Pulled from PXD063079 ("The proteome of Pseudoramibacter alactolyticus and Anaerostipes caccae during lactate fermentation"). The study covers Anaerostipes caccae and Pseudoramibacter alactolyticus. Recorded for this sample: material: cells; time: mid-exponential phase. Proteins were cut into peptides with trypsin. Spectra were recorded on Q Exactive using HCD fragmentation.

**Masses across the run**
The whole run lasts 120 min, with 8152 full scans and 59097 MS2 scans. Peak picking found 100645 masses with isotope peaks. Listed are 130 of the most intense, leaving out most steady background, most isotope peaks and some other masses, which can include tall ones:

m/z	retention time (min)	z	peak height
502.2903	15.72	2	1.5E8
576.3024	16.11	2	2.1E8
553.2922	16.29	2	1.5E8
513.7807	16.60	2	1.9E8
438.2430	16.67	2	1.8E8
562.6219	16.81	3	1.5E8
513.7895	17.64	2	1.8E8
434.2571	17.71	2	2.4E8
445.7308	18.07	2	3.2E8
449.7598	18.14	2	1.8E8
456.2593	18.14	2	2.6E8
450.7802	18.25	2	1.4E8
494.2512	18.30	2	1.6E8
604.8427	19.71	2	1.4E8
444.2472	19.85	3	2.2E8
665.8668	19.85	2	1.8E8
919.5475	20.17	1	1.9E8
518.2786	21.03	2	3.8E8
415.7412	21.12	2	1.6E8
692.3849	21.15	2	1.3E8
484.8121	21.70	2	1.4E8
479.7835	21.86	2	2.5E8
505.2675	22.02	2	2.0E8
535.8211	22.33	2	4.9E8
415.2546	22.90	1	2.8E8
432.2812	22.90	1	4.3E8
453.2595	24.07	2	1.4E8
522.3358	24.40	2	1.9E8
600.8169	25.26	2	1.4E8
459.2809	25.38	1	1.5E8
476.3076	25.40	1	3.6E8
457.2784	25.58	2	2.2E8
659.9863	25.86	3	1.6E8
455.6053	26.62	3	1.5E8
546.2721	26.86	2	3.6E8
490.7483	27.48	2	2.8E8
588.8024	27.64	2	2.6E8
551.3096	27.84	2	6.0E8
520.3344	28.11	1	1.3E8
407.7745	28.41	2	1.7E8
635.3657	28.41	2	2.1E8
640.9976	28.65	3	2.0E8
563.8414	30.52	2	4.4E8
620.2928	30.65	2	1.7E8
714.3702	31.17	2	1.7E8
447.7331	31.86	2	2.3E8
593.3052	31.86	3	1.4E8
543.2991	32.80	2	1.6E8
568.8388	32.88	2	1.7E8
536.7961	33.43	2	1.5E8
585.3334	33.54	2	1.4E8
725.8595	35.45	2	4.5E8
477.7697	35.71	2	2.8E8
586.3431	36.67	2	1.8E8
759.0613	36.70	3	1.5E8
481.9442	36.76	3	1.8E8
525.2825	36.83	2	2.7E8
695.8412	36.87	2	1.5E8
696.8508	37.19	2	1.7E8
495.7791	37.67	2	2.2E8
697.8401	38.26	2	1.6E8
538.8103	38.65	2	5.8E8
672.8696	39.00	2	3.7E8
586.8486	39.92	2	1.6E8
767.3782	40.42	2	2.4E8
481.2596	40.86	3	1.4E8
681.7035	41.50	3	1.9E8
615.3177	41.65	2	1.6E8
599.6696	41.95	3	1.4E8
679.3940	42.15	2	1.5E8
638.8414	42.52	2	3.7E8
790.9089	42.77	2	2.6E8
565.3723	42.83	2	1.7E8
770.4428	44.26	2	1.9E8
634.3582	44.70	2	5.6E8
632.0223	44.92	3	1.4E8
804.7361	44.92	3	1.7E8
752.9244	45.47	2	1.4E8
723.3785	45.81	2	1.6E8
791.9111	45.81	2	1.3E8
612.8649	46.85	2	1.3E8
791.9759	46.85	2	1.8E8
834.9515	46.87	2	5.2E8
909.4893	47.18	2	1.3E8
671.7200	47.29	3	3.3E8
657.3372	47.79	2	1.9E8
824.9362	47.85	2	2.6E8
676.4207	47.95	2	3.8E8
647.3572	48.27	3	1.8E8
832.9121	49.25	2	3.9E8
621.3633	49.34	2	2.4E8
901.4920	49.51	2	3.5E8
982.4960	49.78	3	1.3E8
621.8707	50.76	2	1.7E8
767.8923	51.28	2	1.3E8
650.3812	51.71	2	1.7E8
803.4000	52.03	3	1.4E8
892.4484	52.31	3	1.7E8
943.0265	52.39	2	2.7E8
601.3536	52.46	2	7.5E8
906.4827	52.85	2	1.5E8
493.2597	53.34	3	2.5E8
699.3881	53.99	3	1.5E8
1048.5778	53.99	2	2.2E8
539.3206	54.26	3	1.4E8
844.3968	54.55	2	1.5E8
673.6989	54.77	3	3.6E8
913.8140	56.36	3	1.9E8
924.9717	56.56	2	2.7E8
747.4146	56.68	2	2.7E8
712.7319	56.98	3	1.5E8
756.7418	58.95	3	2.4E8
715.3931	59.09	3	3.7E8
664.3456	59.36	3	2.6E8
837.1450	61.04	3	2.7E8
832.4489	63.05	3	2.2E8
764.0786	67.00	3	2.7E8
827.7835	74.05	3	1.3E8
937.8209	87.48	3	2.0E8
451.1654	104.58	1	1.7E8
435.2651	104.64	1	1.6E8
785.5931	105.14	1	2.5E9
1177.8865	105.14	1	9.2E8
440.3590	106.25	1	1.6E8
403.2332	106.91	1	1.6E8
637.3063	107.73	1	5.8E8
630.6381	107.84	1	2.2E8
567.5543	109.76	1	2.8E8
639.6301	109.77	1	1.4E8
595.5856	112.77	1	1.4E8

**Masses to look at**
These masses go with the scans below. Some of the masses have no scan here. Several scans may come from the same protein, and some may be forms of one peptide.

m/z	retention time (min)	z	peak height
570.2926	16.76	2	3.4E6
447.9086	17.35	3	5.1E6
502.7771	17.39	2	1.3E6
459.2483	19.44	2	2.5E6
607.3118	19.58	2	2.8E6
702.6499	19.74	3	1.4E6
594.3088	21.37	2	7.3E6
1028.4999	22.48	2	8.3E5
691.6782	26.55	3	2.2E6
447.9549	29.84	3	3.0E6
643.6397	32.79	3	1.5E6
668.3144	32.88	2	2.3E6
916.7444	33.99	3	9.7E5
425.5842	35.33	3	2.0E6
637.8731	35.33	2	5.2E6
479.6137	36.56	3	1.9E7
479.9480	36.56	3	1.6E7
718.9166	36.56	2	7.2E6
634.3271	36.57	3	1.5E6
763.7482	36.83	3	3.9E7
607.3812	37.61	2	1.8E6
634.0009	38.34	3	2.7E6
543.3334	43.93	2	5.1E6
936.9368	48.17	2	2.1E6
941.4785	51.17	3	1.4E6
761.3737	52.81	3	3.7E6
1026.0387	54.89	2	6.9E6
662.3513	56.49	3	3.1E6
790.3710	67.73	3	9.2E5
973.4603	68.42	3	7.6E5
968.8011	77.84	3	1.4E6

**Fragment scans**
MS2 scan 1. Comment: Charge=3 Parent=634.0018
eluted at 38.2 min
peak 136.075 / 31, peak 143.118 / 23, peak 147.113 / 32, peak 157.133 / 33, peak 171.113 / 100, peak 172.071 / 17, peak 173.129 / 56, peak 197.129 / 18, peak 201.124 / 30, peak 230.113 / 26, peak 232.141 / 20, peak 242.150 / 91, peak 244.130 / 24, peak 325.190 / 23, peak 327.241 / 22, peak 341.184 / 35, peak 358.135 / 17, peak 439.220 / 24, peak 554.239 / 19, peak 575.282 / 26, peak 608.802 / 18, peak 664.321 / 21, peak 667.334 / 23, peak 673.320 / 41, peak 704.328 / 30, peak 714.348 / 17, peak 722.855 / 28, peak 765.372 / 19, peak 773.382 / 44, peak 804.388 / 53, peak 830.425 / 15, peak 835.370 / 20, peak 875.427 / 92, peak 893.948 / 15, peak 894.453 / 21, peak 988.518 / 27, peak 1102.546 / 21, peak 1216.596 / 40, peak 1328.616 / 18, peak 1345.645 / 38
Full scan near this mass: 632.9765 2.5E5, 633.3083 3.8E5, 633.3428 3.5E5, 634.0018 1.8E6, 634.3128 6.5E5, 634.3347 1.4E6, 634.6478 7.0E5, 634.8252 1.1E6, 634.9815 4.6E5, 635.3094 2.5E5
Peptide candidates:
* LGAITVENNIAHIDYEK | 99%
Source protein: Ion-translocating oxidoreductase complex subunit B (rnfB, B0MDM6, Anaerostipes caccae)
Fragment assignments:
171.113	b2
875.427	y7
242.150	b3
173.129	internal-TV-CO
804.388	y6
773.382	y13^2
673.320	y11^2
1216.596	y10
1345.645	y11
147.113	y1
136.075	imm. Y
201.124	internal-TV
722.855	y12^2
988.518	y8
439.220	y3
667.334	y5
143.118	a2
894.453	y16^2 iso1
1102.546	y9
664.321	y11-H2O^2
554.239	y4
608.802	y10^2
1328.616	y11-NH3
358.135	internal-ENN
714.348	y12-NH3^2
893.948	y16^2

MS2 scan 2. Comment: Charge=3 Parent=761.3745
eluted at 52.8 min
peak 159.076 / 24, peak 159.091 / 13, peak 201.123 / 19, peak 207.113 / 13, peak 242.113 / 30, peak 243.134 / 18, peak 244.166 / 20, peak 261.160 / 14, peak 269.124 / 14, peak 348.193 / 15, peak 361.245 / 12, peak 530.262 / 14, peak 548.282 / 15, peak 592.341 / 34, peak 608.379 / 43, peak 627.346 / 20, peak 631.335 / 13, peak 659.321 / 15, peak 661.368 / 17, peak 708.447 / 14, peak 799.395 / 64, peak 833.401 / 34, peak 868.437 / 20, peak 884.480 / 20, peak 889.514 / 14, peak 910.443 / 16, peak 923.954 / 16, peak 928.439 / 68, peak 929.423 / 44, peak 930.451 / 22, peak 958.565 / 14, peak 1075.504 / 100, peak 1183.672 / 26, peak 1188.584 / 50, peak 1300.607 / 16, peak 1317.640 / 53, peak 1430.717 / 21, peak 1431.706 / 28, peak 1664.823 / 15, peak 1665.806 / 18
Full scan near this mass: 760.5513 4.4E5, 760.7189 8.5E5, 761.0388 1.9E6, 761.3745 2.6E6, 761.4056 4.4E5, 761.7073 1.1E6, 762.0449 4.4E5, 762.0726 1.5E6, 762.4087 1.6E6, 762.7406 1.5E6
Peptide candidates:
* GTTGTQASFLELFEGDHETIK picked at isotope +1 | 99%
Source protein: Adenylosuccinate lyase (purB, B0MBN7, Anaerostipes caccae)
Fragment assignments:
1075.504	y9
928.439	y8
799.395	y7
1317.640	y11
1188.584	y10
242.113	b3-H2O
159.076	b2
1430.717	y12
868.437	y15^2
627.346	y5
243.134	internal-LE
1300.607	y11-NH3
923.954	y16-NH3^2
348.193	internal-SFL
659.321	y11^2
1664.823	y14
261.160	internal-FL
361.245	y3

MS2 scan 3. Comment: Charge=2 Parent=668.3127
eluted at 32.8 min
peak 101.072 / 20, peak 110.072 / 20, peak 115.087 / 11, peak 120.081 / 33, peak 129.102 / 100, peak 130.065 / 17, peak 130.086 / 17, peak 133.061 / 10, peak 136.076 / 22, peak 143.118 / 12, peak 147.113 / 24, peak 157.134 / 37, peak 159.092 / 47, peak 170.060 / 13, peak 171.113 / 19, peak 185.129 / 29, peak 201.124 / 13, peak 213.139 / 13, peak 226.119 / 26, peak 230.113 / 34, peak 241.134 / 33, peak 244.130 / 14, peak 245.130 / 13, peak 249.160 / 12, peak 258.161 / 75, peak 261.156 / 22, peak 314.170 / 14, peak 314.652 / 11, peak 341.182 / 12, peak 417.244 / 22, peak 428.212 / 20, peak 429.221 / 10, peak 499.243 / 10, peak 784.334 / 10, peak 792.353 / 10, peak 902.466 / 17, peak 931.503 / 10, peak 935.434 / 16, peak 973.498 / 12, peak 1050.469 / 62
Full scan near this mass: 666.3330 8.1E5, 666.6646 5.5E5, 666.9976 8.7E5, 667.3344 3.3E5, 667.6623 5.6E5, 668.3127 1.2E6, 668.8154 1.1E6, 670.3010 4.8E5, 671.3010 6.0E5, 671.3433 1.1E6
Peptide candidates:
* WVDC[+57.0215]MNLGVNK | 99%
Source protein: Haloacid dehalogenase-like hydrolase (ANACAC_00561, B0MAI6, Anaerostipes caccae)
Fragment assignments:
129.102	y1-H2O
258.161	a2
1050.469	y9
159.092	imm. W
147.113	y1
417.244	y4
261.156	y2
130.086	y1-NH3
935.434	y8
244.130	y2-NH3

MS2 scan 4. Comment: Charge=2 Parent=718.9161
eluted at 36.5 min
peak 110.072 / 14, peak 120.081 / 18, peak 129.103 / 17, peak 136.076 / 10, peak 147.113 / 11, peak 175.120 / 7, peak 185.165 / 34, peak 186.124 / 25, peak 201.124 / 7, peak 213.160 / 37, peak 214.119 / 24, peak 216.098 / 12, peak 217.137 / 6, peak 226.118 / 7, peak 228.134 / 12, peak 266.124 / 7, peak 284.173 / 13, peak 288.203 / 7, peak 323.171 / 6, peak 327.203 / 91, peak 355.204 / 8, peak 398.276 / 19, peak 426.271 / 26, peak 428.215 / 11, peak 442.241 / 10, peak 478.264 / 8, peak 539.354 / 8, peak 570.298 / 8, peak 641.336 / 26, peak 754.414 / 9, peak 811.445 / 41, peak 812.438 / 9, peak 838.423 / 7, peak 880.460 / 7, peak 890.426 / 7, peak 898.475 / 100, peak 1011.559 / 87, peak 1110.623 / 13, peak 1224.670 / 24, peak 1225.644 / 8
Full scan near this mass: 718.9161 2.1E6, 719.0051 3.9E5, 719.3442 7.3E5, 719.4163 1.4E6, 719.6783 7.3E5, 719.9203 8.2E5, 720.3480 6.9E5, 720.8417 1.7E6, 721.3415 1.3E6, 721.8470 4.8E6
Peptide candidates:
* VLNVLSGIAQSAHK | 99%
Source protein: Adenylosuccinate lyase (purB, B0MBN7, Anaerostipes caccae)
Fragment assignments:
898.475	y9
327.203	b3
1011.559	y10
811.445	y8
213.160	b2
185.165	a2
641.336	y6
426.271	b4
186.124	internal-NV-CO
214.119	internal-NV
1224.670	y12
398.276	a4
129.103	y1-H2O
110.072	imm. H
284.173	y2
1110.623	y11
228.134	internal-LN
216.098	internal-QS
147.113	y1
442.241	y4
754.414	y7
539.354	b5
570.298	y5
201.124	internal-LS
880.460	y9-H2O

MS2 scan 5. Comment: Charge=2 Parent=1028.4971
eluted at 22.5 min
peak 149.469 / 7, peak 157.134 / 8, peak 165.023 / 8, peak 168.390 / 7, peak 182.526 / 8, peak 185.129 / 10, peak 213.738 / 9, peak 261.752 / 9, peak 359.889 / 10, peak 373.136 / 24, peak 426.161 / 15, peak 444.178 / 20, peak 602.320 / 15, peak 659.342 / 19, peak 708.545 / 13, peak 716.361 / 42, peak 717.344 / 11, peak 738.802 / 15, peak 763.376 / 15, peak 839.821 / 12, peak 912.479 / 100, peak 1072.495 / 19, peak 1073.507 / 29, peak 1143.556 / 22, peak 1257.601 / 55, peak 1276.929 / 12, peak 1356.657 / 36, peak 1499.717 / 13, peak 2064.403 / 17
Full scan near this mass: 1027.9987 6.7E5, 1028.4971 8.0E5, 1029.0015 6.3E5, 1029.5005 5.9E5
Peptide candidates:
* AIAN[+0.9840]GEAAVNAC[+57.0215]PVGGPSAAEK picked at isotope +1 | 90%
Source protein: Ion-translocating oxidoreductase complex subunit B (rnfB, B0MDM6, Anaerostipes caccae)
Fragment assignments:
912.479	y10
1257.601	y13
716.361	y8
1356.657	y14
1073.507	y11 iso1
373.136	internal-AN[+0.9840]GE
1143.556	y12
659.342	y7
1072.495	y11
602.320	y6
185.129	b2
157.134	a2

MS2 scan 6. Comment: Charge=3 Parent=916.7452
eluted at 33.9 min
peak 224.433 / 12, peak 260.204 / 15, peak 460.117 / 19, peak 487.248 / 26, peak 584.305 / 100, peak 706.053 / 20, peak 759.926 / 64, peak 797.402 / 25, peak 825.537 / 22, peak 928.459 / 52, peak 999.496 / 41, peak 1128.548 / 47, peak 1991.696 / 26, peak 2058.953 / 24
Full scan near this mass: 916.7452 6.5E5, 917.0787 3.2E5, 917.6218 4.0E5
Peptide candidates:
* ASNKYEYTGQMSC[+57.0215]VEAMNVPGEGPK picked at isotope +1 | 85%
* something else | 15%
Source protein: Ion-translocating oxidoreductase complex subunit B (rnfB, B0MDM6, Anaerostipes caccae)
Fragment assignments:
584.305	y6
928.459	y9
1128.548	y11
999.496	y10
487.248	y5
797.402	y8

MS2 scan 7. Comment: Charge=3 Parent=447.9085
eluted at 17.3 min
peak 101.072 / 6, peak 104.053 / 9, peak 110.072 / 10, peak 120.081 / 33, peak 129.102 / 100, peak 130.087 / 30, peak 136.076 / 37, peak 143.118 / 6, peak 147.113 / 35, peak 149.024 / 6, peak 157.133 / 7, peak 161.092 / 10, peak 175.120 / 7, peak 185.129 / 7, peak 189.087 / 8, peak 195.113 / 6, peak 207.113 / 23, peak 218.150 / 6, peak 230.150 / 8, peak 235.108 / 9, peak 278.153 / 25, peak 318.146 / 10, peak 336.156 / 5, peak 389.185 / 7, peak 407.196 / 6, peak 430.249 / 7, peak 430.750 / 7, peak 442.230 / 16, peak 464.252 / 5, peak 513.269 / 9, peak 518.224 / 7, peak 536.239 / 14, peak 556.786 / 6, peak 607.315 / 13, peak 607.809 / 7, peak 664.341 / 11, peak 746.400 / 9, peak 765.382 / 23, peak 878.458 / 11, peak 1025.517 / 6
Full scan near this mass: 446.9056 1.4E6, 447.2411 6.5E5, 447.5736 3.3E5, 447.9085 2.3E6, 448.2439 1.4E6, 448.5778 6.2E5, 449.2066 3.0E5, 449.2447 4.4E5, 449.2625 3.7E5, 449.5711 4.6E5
Peptide candidates:
* KTSFLTKEEMK | 99%
Source protein: Cupin domain protein (ANACAC_02820, B0MH58, Anaerostipes caccae)
Fragment assignments:
129.102	y1-H2O
147.113	y1
120.081	imm. F
130.087	y1-NH3
278.153	y2
765.382	y6
207.113	internal-SF-CO
442.230	prec-NH3^3
536.239	y4
607.315	y10^2
878.458	y7
664.341	y5
161.092	internal-TS-CO
318.146	internal-TSF-H2O
104.053	imm. M
513.269	y8^2
235.108	internal-SF
230.150	b2
189.087	internal-TS
518.224	y4-H2O
389.185	y3-H2O
556.786	y9^2
407.196	y3
464.252	b4
336.156	internal-TSF

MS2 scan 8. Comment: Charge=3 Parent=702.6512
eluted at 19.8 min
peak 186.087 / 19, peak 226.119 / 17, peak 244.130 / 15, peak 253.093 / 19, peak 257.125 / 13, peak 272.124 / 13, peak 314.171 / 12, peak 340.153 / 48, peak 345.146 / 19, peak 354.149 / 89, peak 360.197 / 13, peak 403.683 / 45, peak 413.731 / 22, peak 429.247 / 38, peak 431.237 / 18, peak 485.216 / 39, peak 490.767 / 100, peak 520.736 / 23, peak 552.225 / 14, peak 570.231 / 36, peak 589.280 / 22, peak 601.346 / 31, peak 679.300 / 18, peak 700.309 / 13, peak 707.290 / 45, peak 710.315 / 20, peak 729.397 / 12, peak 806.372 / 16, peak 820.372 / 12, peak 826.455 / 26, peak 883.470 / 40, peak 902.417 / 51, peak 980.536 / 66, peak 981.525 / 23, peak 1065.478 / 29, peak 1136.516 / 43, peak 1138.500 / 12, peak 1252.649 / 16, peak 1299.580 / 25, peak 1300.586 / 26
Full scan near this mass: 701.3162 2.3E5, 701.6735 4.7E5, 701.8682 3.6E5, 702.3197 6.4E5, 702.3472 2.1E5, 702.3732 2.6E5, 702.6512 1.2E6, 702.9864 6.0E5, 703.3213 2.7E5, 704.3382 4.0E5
Peptide candidates:
* HDVMSHVYAYGQQC[+57.0215]PNAK picked at isotope +1 | 99%
Source protein: Adenylosuccinate lyase (purB, B0MBN7, Anaerostipes caccae)
Fragment assignments:
354.149	b6^2
902.417	y8
403.683	b7^2
707.290	b6
1136.516	y10
485.216	b8^2
429.247	y4
570.231	b5
1065.478	y9
1300.586	y11 iso1
1299.580	y11
520.736	b9^2
589.280	y5
186.087	internal-GQ
345.146	b6-H2O^2
253.093	b2
679.300	a6
806.372	b7
552.225	b5-H2O
257.125	internal-QQ
700.309	y6-NH3

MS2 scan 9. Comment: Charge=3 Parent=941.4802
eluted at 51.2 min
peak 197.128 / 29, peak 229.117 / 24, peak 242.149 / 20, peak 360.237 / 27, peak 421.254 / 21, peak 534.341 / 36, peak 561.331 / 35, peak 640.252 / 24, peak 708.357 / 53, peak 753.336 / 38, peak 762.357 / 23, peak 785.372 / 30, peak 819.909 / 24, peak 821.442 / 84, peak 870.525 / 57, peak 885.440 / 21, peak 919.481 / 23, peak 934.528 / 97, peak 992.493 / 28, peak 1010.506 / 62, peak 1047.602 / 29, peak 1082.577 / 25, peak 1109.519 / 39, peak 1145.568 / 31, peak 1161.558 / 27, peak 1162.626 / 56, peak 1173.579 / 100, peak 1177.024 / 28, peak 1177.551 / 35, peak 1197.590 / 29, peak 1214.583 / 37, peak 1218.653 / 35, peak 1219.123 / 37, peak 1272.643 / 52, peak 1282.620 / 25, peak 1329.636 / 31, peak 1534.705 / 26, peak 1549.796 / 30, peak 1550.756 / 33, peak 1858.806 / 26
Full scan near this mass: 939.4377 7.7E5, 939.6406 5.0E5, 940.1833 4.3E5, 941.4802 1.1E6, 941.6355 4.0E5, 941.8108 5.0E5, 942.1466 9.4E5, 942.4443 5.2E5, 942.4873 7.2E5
Peptide candidates:
* GIIHLGATSC[+57.0215]YVGDNTDIIIM[+15.9949]TEALK picked at isotope +1 | 85%
* something else | 15%
Source protein: Adenylosuccinate lyase (purB, B0MBN7, Anaerostipes caccae)
Fragment assignments:
1173.579	b11
934.528	y8
821.442	y7
1010.506	b10
870.525	y8-CH4SO
1162.626	y10
708.357	y6
1272.643	b12
534.341	b5
561.331	y5
1329.636	b13
1145.568	a11
1549.796	y14
1047.602	y9
992.493	b10-H2O
229.117	internal-DI
421.254	b4
242.149	internal-LGA

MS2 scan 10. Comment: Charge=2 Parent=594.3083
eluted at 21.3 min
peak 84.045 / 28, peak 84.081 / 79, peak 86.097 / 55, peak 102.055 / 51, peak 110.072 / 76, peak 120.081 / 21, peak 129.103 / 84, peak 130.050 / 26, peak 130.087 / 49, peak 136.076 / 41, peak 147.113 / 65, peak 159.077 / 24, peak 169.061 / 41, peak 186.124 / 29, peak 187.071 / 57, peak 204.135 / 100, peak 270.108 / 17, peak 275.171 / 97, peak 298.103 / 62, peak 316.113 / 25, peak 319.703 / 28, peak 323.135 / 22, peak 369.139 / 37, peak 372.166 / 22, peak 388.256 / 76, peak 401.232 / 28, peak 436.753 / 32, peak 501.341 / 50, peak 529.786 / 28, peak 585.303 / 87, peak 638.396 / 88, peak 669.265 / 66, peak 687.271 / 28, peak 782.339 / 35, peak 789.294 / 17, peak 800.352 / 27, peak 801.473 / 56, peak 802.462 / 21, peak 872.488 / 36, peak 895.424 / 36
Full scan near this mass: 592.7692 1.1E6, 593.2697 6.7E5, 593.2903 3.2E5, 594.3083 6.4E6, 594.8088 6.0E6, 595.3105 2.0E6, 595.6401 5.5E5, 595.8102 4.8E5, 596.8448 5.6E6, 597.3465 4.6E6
Peptide candidates:
* EGEAYHILAGK | 99%
Source protein: Cupin domain protein (ANACAC_02820, B0MH58, Anaerostipes caccae)
Fragment assignments:
204.135	y2
275.171	y3
638.396	y6
585.303	prec-H2O^2
129.103	y1-H2O
84.081	imm. K-NH3
388.256	y4
110.072	imm. H
669.265	b6-H2O
147.113	y1
298.103	b3-H2O
187.071	b2
801.473	y7
86.097	imm. L/I
102.055	a1
501.341	y5
130.087	y1-NH3
169.061	b2-H2O
136.076	imm. Y
369.139	b4-H2O
895.424	b8-H2O
872.488	y8
782.339	b7-H2O
436.753	y8^2
186.124	y2-H2O
401.232	y7^2
529.786	y10^2
84.045	imm. E-H2O
319.703	y6^2
687.271	b6
800.352	b7
316.113	b3
159.077	a2
372.166	internal-AYH

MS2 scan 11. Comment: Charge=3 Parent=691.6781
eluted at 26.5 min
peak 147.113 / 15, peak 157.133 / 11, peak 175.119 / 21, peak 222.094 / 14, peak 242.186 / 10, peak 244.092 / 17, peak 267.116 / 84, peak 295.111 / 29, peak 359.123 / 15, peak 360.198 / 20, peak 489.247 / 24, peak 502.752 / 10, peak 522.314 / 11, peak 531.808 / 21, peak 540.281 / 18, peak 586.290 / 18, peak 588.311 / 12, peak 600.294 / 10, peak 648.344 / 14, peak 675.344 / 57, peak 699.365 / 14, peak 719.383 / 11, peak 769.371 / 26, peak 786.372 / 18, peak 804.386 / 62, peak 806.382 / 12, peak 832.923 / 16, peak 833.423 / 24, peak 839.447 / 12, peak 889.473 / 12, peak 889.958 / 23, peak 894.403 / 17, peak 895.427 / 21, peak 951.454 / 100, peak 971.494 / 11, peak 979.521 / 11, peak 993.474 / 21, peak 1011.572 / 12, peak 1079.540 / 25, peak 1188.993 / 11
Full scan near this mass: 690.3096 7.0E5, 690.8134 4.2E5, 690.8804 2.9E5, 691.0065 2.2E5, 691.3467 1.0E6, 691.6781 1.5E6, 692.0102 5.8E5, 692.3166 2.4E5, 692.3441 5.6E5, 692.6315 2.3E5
Peptide candidates:
* MYLKNEDVKFESVENAR picked at isotope +1 | 99%
Source protein: Cupin domain protein (ANACAC_02820, B0MH58, Anaerostipes caccae)
Fragment assignments:
951.454	y8
267.116	a2
804.386	y7
675.344	y6
295.111	b2
1079.540	y9
833.423	y14^2 iso1
489.247	y4
175.119	y1
993.474	b8
360.198	y3
786.372	y7-H2O
540.281	y9^2
244.092	internal-NE
894.403	b7
832.923	y14^2
359.123	internal-NED
588.311	y5
242.186	internal-LK

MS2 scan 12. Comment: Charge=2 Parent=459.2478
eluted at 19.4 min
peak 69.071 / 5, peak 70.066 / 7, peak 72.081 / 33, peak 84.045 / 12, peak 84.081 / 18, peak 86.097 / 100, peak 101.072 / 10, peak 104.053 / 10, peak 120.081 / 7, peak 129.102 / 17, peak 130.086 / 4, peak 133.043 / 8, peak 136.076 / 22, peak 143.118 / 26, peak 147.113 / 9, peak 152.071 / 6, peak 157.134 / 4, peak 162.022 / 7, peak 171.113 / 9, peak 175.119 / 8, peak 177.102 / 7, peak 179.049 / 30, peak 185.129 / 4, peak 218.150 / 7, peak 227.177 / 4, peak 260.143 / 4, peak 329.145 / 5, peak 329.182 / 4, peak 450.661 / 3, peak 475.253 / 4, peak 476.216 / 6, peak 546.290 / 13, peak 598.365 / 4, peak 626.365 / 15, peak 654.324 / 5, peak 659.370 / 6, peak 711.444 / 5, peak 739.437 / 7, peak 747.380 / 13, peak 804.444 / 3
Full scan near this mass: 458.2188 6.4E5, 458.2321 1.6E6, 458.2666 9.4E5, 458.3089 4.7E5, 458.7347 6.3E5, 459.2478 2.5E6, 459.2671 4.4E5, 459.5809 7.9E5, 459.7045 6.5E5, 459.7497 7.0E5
Peptide candidates:
* AVLRGELC[+57.0215] | 90%
Source protein: Haloacid dehalogenase-like hydrolase (ANACAC_00561, B0MAI6, Anaerostipes caccae)
Fragment assignments:
86.097	imm. L/I
72.081	imm. V
179.049	y1
143.118	a2
626.365	b6
747.380	y6
84.045	imm. E-H2O
171.113	b2
133.043	imm. C(cam)
739.437	b7
598.365	a6

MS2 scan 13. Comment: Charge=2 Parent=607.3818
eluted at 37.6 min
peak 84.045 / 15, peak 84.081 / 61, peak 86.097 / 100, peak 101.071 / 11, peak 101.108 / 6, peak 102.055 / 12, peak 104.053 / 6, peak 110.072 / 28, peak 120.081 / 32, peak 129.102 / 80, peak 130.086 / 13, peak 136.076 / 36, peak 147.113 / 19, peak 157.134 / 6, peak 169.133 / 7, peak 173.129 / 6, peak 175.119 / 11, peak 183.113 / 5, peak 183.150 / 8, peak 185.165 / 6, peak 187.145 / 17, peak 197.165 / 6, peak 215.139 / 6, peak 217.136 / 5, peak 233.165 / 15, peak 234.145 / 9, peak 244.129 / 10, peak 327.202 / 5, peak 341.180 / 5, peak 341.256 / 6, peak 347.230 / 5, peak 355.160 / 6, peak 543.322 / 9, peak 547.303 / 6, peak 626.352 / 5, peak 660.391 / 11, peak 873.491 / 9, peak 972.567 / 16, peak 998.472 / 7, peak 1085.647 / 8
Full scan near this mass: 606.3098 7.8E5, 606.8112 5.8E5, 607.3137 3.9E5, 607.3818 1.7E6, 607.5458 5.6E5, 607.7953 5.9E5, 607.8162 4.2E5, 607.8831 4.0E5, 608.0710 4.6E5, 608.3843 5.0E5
Peptide candidates:
* KLVNVIAELSK | 99%
Source protein: Adenylosuccinate lyase (purB, B0MBN7, Anaerostipes caccae)
Fragment assignments:
86.097	imm. L/I
129.102	y1-H2O
84.081	imm. K-NH3
147.113	y1
972.567	y9
84.045	imm. E-H2O
130.086	y1-NH3
102.055	imm. E
660.391	y6
873.491	y8
234.145	y2
543.322	y10^2
1085.647	y10
341.256	b3
101.108	a1
547.303	y5
347.230	y3
327.202	internal-LVN

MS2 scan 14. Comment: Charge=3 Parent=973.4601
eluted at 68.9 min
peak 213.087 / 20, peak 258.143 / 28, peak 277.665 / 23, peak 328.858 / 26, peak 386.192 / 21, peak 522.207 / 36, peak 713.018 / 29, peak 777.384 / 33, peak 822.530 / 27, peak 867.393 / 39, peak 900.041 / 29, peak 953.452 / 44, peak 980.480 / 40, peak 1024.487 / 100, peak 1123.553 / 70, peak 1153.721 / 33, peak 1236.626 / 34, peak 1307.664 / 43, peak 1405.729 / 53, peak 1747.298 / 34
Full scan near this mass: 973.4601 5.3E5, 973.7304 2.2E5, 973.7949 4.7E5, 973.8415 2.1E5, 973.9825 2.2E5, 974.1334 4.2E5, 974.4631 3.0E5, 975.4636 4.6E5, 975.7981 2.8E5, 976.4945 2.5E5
Peptide candidates:
* M[+15.9949]ASLADYVISDAM[+15.9949]NPALVASTQWFER | 90%
Source protein: Adenylosuccinate lyase (purB, B0MBN7, Anaerostipes caccae)
Fragment assignments:
1024.487	y8
1123.553	y9
953.452	y7
1307.664	y11
980.480	b9
867.393	b8
1236.626	y10
258.143	internal-VAS

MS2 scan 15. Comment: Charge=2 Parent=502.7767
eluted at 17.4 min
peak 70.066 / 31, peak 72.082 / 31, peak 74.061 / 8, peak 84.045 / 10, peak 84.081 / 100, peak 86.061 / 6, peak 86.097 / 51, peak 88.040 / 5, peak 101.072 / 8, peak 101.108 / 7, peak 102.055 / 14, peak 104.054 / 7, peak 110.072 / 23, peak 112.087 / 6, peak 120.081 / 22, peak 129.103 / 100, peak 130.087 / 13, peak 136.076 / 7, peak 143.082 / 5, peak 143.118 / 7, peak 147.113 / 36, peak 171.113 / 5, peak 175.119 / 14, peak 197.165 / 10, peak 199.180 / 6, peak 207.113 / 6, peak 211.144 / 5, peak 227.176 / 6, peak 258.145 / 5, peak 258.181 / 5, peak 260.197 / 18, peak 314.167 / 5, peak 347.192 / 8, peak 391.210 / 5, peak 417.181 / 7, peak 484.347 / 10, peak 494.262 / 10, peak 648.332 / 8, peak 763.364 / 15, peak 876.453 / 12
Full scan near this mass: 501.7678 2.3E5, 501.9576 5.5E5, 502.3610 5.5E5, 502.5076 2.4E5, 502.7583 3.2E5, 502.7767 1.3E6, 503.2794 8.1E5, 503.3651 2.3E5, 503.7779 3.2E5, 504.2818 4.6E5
Peptide candidates:
* KIDGMIAEK | 99%
Source protein: Adenylosuccinate lyase (purB, B0MBN7, Anaerostipes caccae)
Fragment assignments:
84.081	imm. K-NH3
129.103	y1-H2O
86.097	imm. L/I
147.113	y1
763.364	y7
102.055	imm. E
130.087	y1-NH3
876.453	y8
494.262	prec-NH3^2
84.045	imm. E-H2O
347.192	y3
648.332	y6
101.108	a1
417.181	internal-IDGM
104.054	imm. M
88.040	imm. D
258.145	y2-H2O

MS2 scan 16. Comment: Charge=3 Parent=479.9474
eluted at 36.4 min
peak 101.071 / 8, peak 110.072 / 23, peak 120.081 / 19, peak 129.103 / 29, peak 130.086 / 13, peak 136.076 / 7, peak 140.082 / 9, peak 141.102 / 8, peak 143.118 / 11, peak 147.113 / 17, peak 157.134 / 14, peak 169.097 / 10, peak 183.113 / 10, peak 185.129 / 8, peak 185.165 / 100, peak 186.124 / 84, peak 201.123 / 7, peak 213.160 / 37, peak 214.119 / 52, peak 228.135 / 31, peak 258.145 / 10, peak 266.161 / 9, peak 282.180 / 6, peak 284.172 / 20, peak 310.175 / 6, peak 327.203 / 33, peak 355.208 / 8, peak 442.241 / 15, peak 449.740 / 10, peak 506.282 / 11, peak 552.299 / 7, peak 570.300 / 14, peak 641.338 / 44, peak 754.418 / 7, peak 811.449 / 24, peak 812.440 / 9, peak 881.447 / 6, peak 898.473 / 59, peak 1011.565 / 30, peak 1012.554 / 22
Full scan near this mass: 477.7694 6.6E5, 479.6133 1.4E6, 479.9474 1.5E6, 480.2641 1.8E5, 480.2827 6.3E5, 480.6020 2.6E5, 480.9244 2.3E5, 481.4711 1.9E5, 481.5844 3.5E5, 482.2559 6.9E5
Peptide candidates:
* VLNVLSGIAQSAHK picked at isotope +1 | 99%
Source protein: Adenylosuccinate lyase (purB, B0MBN7, Anaerostipes caccae)
Fragment assignments:
185.165	a2
186.124	internal-NV-CO
898.473	y9
214.119	internal-NV
641.338	y6
213.160	b2
327.203	b3
228.135	internal-LN
1011.565	y10
129.103	y1-H2O
811.449	y8
110.072	imm. H
284.172	y2
147.113	y1
442.241	y4
570.300	y5
157.134	internal-IA-CO
130.086	y1-NH3
506.282	y10^2
449.740	y9^2
183.113	internal-LS-H2O
258.145	internal-LSG
266.161	y2-H2O
185.129	internal-IA
101.071	imm. Q
355.208	y3
754.418	y7
201.123	internal-LS
881.447	y9-NH3
310.175	b3-NH3

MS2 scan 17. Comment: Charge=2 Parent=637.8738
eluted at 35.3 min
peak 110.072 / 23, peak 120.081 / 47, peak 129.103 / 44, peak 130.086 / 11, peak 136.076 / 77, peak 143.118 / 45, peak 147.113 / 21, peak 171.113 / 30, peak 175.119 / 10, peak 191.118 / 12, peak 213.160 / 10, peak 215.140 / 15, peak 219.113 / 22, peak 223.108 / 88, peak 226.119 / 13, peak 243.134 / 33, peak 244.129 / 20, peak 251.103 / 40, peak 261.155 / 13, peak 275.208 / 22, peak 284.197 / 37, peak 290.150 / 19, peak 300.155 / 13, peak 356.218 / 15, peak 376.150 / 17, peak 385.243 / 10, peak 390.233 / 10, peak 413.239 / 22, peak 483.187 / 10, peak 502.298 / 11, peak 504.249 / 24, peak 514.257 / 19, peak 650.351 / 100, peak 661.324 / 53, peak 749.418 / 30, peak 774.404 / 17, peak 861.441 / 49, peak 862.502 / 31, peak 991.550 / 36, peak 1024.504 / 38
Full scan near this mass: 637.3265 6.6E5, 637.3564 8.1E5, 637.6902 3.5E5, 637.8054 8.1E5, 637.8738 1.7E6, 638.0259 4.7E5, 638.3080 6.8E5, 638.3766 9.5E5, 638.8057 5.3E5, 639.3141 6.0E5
Peptide candidates:
* GLIELVPYDKK | 99%
Source protein: Ion-translocating oxidoreductase complex subunit B (rnfB, B0MDM6, Anaerostipes caccae)
Fragment assignments:
650.351	y5
136.076	imm. Y
143.118	a2
129.103	y1-H2O
284.197	b3
991.550	y8
243.134	internal-IE
862.502	y7
171.113	b2
749.418	y6
504.249	internal-PYDK
413.239	b4
275.208	y2
147.113	y1
244.129	internal-DK
376.150	internal-PYD
356.218	internal-LIE
215.140	internal-IE-CO
130.086	y1-NH3
390.233	y3
213.160	internal-LV
385.243	a4

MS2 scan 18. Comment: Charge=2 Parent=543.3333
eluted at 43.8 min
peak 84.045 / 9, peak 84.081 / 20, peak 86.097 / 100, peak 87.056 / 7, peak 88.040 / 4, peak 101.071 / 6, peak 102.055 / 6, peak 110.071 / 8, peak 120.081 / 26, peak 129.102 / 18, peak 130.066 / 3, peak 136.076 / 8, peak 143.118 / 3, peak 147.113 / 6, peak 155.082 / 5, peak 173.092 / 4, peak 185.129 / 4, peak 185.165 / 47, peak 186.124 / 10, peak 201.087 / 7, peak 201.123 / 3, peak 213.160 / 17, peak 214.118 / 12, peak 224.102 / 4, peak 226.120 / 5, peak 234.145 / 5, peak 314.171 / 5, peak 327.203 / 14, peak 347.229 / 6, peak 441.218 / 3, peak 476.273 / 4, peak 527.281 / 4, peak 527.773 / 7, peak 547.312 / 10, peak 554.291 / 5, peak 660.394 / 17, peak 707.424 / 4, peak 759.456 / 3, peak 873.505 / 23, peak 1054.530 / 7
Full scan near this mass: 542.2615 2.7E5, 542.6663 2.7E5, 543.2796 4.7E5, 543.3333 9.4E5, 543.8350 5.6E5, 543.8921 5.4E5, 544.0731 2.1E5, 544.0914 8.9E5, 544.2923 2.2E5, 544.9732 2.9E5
Relative to scan 13, the neutral mass is about 128.10 Da lighter. Shared peaks include that scan's y1, y2, y3, y5, y6 and y8. Shifted by that mass: that scan's b3 to 213.160 (b2 here).
Peptide candidates:
* LVNVIAELSK | 99%
Source protein: Adenylosuccinate lyase (purB, B0MBN7, Anaerostipes caccae)
Fragment assignments:
86.097	imm. L/I
185.165	a2
873.505	y8
84.081	imm. K-NH3
129.102	y1-H2O
213.160	b2
660.394	y6
327.203	b3
214.118	internal-VN
186.124	internal-VN-CO
547.312	y5
84.045	imm. E-H2O
87.056	imm. N
201.087	internal-AE
147.113	y1
102.055	imm. E
347.229	y3
314.171	internal-IAE
234.145	y2
476.273	y4
185.129	internal-IA
173.092	internal-AE-CO
759.456	y7
201.123	internal-LS

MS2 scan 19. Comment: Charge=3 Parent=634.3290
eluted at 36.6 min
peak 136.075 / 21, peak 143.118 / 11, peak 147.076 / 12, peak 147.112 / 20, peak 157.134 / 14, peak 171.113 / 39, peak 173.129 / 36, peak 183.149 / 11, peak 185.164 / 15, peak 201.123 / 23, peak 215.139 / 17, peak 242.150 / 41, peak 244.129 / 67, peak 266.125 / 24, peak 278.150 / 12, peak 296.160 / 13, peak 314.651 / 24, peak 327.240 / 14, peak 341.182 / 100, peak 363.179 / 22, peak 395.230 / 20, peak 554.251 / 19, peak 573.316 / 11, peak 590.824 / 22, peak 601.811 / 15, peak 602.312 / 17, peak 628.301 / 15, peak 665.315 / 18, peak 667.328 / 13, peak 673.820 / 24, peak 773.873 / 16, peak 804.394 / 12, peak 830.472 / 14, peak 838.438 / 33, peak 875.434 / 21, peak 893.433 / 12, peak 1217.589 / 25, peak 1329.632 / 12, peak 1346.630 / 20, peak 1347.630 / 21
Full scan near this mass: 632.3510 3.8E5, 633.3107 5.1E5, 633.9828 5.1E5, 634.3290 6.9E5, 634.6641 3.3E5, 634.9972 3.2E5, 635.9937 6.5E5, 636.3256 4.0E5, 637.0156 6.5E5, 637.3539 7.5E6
Against scan 1, this peptide measures about 0.98 Da heavier. The peaks in common include scan 1's b2, b3, y1, y4, y5, y6 and y7. Moved by the same mass, divided by the ion's charge: scan 1's y10 to 1217.589, y11 to 1346.630, y11^2 to 673.820, y13^2 to 773.873.
Peptide candidates:
* LGAITVEN[+0.9840]NIAHIDYEK | 60%
* LGAITVENN[+0.9840]IAHIDYEK | 35%
The doubt is over which residue is modified.
Source protein: Ion-translocating oxidoreductase complex subunit B (rnfB, B0MDM6, Anaerostipes caccae)
Fragment assignments for the leading candidate:
242.150	b3
171.113	b2
1217.589	y10
673.820	y11^2
136.075	imm. Y
1347.630	y11 iso1
875.434	y7
147.112	y1
1346.630	y11
554.251	y4
665.315	y11-NH3^2
773.873	y13^2
667.328	y5
804.394	y6
143.118	a2

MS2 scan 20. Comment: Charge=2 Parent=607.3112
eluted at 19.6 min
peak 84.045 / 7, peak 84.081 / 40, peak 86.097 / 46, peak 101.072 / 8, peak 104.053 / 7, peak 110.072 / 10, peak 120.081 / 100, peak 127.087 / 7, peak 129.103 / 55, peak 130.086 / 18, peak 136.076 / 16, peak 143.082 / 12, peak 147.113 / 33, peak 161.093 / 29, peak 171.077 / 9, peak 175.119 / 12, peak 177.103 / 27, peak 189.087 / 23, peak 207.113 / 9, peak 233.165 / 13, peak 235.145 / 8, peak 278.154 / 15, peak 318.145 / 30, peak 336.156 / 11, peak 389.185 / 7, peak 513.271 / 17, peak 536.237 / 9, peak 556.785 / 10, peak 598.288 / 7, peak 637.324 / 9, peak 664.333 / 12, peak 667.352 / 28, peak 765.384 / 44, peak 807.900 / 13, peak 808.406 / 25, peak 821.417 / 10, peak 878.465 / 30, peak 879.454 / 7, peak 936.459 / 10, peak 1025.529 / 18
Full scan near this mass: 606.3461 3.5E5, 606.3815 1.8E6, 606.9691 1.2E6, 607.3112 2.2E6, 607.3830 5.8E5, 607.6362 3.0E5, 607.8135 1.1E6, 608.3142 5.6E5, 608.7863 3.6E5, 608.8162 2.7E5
Relative to scan 7, this peptide measures about 128.10 Da lighter. The peaks in common include that scan's y1, y2, y4, y5, y6, y7, y8^2 and y9^2. Moved by the same mass: scan 7's b4 to 336.156 (b3 here).
Peptide candidates:
* TSFLTKEEMK | 99%
Source protein: Cupin domain protein (ANACAC_02820, B0MH58, Anaerostipes caccae)
Fragment assignments:
120.081	imm. F
129.103	y1-H2O
86.097	imm. L/I
765.384	y6
84.081	imm. K-NH3
147.113	y1
878.465	y7
318.145	b3-H2O
161.093	a2
189.087	b2
130.086	y1-NH3
1025.529	y8
513.271	y8^2
278.154	y2
664.333	y5
336.156	b3
556.785	y9^2
936.459	b8
536.237	y4
171.077	b2-H2O
104.053	imm. M
84.045	imm. E-H2O
389.185	y3-H2O

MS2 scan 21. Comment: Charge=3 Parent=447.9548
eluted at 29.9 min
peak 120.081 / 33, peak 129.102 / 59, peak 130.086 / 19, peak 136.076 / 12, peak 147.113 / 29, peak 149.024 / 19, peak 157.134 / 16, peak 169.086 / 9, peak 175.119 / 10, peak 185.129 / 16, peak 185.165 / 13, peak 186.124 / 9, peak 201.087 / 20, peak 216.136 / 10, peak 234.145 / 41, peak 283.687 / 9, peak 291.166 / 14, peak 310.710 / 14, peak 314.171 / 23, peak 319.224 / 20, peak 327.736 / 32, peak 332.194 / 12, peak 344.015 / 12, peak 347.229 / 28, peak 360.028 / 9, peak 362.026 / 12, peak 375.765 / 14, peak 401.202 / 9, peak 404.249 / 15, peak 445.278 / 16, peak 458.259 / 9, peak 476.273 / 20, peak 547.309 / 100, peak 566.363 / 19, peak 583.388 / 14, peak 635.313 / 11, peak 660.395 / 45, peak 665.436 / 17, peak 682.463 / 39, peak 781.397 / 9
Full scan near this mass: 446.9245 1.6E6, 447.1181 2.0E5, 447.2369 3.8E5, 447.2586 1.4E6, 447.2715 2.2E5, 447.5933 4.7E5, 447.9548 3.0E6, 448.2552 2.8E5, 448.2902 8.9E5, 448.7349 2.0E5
Against scan 13, the neutral mass is about 128.09 Da heavier. The peaks in common include scan 13's y1, y2, y3, y5 and y6.
Peptide candidates:
* KKLVNVIAELSK | 99%
Source protein: Adenylosuccinate lyase (purB, B0MBN7, Anaerostipes caccae)
Fragment assignments:
547.309	y5
129.102	b2^2
660.395	y6
234.145	y2
682.463	b6
147.113	y1
347.229	y3
314.171	internal-IAE
201.087	internal-AE
476.273	y4
130.086	y1-NH3
566.363	b5-NH3
665.436	b6-NH3
157.134	internal-IA-CO
185.129	internal-IA
583.388	b5
216.136	y2-H2O
401.202	internal-AELS
283.687	b5-NH3^2
458.259	y4-H2O

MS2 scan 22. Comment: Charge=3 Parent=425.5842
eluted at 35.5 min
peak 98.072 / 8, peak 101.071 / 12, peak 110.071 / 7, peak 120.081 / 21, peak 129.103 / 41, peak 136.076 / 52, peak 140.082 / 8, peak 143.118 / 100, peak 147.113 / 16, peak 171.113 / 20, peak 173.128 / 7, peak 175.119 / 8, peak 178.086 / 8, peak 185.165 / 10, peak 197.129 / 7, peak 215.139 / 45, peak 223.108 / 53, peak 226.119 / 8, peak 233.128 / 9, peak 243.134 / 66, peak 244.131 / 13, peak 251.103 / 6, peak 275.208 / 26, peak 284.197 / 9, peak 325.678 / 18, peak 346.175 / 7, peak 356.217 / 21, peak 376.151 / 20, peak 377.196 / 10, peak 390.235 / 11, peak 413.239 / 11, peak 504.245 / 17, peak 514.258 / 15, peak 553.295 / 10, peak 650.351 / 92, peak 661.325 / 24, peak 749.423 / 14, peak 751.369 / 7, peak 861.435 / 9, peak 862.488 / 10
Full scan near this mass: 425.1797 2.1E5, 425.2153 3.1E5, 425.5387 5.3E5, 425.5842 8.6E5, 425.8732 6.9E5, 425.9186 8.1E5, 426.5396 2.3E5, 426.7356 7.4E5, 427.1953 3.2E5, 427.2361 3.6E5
Same neutral mass as scan 17, at another charge and at about the same time. Shared peaks include that scan's b2, b3, b4, y1, y2, y3, y5 and y6.
Peptide candidates:
* GLIELVPYDKK | 99%
Source protein: Ion-translocating oxidoreductase complex subunit B (rnfB, B0MDM6, Anaerostipes caccae)
Fragment assignments:
143.118	a2
650.351	y5
243.134	internal-IE
136.076	imm. Y
215.139	internal-IE-CO
129.103	y1-H2O
275.208	y2
356.217	internal-LIE
376.151	internal-PYD
171.113	b2
325.678	y5^2
504.245	internal-PYDK
147.113	y1
749.423	y6
244.131	internal-DK
390.235	y3
413.239	b4
553.295	y4
284.197	b3
197.129	internal-VP
Likely also present: SYYSIFHAMR, 3+, precursor 425.54. Ions: y1 175.119, b2 251.103, y3 377.196, y4 514.258, y5 661.325, y7 861.435

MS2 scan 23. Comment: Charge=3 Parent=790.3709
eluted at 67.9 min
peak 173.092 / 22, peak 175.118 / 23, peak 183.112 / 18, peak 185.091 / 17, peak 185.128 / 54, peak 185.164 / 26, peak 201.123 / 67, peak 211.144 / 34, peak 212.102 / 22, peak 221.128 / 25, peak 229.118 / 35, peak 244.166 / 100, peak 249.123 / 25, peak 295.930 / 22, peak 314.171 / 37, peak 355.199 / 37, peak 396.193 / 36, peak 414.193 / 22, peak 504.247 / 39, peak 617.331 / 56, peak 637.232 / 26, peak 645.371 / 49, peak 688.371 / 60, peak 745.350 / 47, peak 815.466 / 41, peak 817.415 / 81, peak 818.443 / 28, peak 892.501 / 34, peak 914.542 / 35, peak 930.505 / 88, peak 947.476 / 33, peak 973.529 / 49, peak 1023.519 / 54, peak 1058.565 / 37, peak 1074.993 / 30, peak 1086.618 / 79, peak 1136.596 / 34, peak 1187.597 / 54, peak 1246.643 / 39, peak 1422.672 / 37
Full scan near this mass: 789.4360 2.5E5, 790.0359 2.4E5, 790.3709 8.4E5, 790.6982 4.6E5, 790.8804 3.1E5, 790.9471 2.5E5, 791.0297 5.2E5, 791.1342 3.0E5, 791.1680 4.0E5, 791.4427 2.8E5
Peptide candidates:
* IANDPSFGMTM[+15.9949]EQLEAIMEPK picked at isotope +1 | 50%
* IANDPSFGM[+15.9949]TMEQLEAIMEPK picked at isotope +1 | 45%
The doubt is over which residue is modified.
Source protein: Adenylosuccinate lyase (purB, B0MBN7, Anaerostipes caccae)
Fragment assignments for the leading candidate:
244.166	y2
930.505	y8
817.415	y7
688.371	y6
617.331	y5
185.128	b2
1187.597	y10
745.350	b7
504.247	y4
314.171	internal-LEA
1058.565	y9
355.199	y3-H2O
396.193	b4-H2O
414.193	b4
185.091	internal-PS

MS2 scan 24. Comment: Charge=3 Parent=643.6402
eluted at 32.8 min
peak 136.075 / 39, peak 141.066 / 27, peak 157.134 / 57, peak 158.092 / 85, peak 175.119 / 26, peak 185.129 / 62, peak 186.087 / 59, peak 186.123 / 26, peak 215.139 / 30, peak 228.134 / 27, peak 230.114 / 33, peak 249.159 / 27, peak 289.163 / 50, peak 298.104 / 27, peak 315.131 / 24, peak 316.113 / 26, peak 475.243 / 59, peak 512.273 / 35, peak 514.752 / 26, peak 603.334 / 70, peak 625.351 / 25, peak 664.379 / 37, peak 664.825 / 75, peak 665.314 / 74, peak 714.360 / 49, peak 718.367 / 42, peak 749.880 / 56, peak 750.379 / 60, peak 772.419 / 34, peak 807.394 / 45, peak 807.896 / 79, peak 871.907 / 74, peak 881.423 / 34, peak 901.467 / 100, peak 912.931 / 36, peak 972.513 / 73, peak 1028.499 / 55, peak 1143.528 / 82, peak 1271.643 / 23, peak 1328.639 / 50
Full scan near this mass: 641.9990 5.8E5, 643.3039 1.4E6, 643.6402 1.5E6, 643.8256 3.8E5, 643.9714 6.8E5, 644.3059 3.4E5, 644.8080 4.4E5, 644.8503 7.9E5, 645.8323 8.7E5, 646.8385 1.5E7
Peptide candidates:
* NAEDAVGKDFYDKWGGR picked at isotope +1 | 99%
Source protein: Haloacid dehalogenase-like hydrolase (ANACAC_00561, B0MAI6, Anaerostipes caccae)
Fragment assignments:
158.092	a2
1143.528	y9
807.896	y14^2 iso1
664.825	y11^2
871.907	y15^2
603.334	y5
750.379	y13^2 iso1
186.087	b2
475.243	y4
749.880	y13^2
1028.499	y8
289.163	y3
1328.639	y11
714.360	y12^2
807.394	y14^2
718.367	y6
136.075	imm. Y
881.423	y7
228.134	internal-AVG
298.104	b3-NH3
186.123	internal-GK
175.119	y1
316.113	internal-AED
514.752	y8^2
315.131	b3

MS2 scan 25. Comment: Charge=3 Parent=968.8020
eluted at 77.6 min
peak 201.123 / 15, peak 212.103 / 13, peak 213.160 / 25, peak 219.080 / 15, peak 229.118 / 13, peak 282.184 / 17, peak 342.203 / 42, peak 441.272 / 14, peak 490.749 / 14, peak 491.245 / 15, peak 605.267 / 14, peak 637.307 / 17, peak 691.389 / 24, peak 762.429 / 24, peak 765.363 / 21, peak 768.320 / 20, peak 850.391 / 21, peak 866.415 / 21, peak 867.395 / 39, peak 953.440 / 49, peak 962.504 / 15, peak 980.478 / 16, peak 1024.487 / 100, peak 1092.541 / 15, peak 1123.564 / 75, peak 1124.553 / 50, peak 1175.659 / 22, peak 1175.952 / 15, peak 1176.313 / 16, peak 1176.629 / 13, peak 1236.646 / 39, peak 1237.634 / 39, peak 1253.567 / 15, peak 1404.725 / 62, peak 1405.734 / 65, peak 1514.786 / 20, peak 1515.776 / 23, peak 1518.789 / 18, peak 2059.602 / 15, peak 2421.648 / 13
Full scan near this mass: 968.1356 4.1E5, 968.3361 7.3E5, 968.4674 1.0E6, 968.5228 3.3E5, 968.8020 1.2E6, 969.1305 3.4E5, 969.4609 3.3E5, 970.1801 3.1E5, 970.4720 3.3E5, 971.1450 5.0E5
Peptide candidates:
* M[+15.9949]ASLADYVISDAMNPALVASTQWFER picked at isotope +2 | 99%
Source protein: Adenylosuccinate lyase (purB, B0MBN7, Anaerostipes caccae)
Fragment assignments:
1024.487	y8
1123.564	y9
1405.734	y12 iso1
1404.725	y12
953.440	y7
867.395	b8
1236.646	y10
213.160	internal-VI
866.415	y6
765.363	y5
768.320	b7
1518.789	y13
637.307	y4
282.184	internal-PAL
980.478	b9
219.080	b2
201.123	internal-SL
1253.567	b12
605.267	b6
212.103	internal-NP

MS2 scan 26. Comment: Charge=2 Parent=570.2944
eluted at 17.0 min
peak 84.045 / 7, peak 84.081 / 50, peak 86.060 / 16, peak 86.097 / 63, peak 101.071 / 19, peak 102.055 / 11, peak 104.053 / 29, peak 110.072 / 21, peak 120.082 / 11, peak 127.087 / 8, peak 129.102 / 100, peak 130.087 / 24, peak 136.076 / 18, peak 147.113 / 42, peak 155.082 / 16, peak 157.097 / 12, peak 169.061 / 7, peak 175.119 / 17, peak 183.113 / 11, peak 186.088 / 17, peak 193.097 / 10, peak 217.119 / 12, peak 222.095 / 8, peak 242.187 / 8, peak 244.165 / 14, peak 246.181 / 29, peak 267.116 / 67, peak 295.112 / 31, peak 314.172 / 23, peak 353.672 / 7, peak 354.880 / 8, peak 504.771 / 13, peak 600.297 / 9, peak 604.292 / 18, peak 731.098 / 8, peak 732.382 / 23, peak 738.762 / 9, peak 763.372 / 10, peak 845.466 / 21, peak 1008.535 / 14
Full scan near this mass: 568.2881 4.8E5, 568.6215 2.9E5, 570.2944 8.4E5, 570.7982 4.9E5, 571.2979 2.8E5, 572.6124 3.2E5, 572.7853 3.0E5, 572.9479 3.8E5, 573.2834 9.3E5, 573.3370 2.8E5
Peptide candidates:
* MYLKNEDVK | 99%
Source protein: Cupin domain protein (ANACAC_02820, B0MH58, Anaerostipes caccae)
Fragment assignments:
129.102	y1-H2O
267.116	a2
86.097	imm. L/I
84.081	imm. K-NH3
147.113	y1
295.112	b2
104.053	imm. M
246.181	y2
130.087	y1-NH3
732.382	y6
845.466	y7
604.292	y5
136.076	imm. Y
1008.535	y8
504.771	y8^2
102.055	imm. E
242.187	internal-LK
84.045	imm. E-H2O

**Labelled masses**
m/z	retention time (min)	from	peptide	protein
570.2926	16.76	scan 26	MYLKNEDVK	Cupin domain protein (B0MH58)
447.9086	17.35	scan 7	KTSFLTKEEMK	Cupin domain protein (B0MH58)
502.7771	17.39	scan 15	KIDGMIAEK	purB
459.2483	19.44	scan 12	AVLRGELC[+57.0215]	Haloacid dehalogenase-like hydrolase (B0MAI6)
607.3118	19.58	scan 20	TSFLTKEEMK	Cupin domain protein (B0MH58)
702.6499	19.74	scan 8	HDVMSHVYAYGQQC[+57.0215]PNAK picked at isotope +1	purB
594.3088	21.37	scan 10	EGEAYHILAGK	Cupin domain protein (B0MH58)
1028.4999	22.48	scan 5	AIAN[+0.9840]GEAAVNAC[+57.0215]PVGGPSAAEK picked at isotope +1	rnfB
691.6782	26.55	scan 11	MYLKNEDVKFESVENAR picked at isotope +1	Cupin domain protein (B0MH58)
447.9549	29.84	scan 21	KKLVNVIAELSK	purB
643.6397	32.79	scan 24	NAEDAVGKDFYDKWGGR picked at isotope +1	Haloacid dehalogenase-like hydrolase (B0MAI6)
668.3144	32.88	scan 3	WVDC[+57.0215]MNLGVNK	Haloacid dehalogenase-like hydrolase (B0MAI6)
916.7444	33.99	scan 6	ASNKYEYTGQMSC[+57.0215]VEAMNVPGEGPK picked at isotope +1	rnfB
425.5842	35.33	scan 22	GLIELVPYDKK	rnfB
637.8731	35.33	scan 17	GLIELVPYDKK	rnfB
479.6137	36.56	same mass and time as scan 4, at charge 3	VLNVLSGIAQSAHK	purB
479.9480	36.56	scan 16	VLNVLSGIAQSAHK picked at isotope +1	purB
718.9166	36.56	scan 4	VLNVLSGIAQSAHK	purB
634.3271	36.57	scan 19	LGAITVEN[+0.9840]NIAHIDYEK (site uncertain)	rnfB
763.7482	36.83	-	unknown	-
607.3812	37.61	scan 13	KLVNVIAELSK	purB
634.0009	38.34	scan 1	LGAITVENNIAHIDYEK	rnfB
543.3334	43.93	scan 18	LVNVIAELSK	purB
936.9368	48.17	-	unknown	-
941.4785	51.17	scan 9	GIIHLGATSC[+57.0215]YVGDNTDIIIM[+15.9949]TEALK picked at isotope +1	purB
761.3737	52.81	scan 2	GTTGTQASFLELFEGDHETIK picked at isotope +1	purB
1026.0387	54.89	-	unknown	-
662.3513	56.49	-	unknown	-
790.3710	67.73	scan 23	IANDPSFGMTM[+15.9949]EQLEAIMEPK picked at isotope +1 (site uncertain)	purB
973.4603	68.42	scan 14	M[+15.9949]ASLADYVISDAM[+15.9949]NPALVASTQWFER	purB
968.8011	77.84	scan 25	M[+15.9949]ASLADYVISDAMNPALVASTQWFER picked at isotope +2	purB

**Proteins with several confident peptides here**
- Scans 1, 5, 6, 17, 19 and 22: 4 peptides of Ion-translocating oxidoreductase complex subunit B (rnfB, B0MDM6, Anaerostipes caccae). These scans cover residues 65-86, 114-138, 186-196 and 230-246 of its 264 residues.
- Scans 2, 4, 8, 9, 13, 14, 15, 16, 18, 21, 23 and 25: 10 peptides of Adenylosuccinate lyase (purB, B0MBN7, Anaerostipes caccae). These scans cover residues 78-121, 125-136, 192-221, 243-256, 296-321 and 419-439 of its 476 residues.
- Scans 3, 12 and 24: 3 peptides of Haloacid dehalogenase-like hydrolase (ANACAC_00561, B0MAI6, Anaerostipes caccae). These scans cover residues 6-22, 32-42 and 111-118 of its 118 residues.
- Scans 7, 10, 11, 20 and 26: 5 peptides of Cupin domain protein (ANACAC_02820, B0MH58, Anaerostipes caccae). These scans cover residues 1-17, 25-35 and 60-70 of its 116 residues.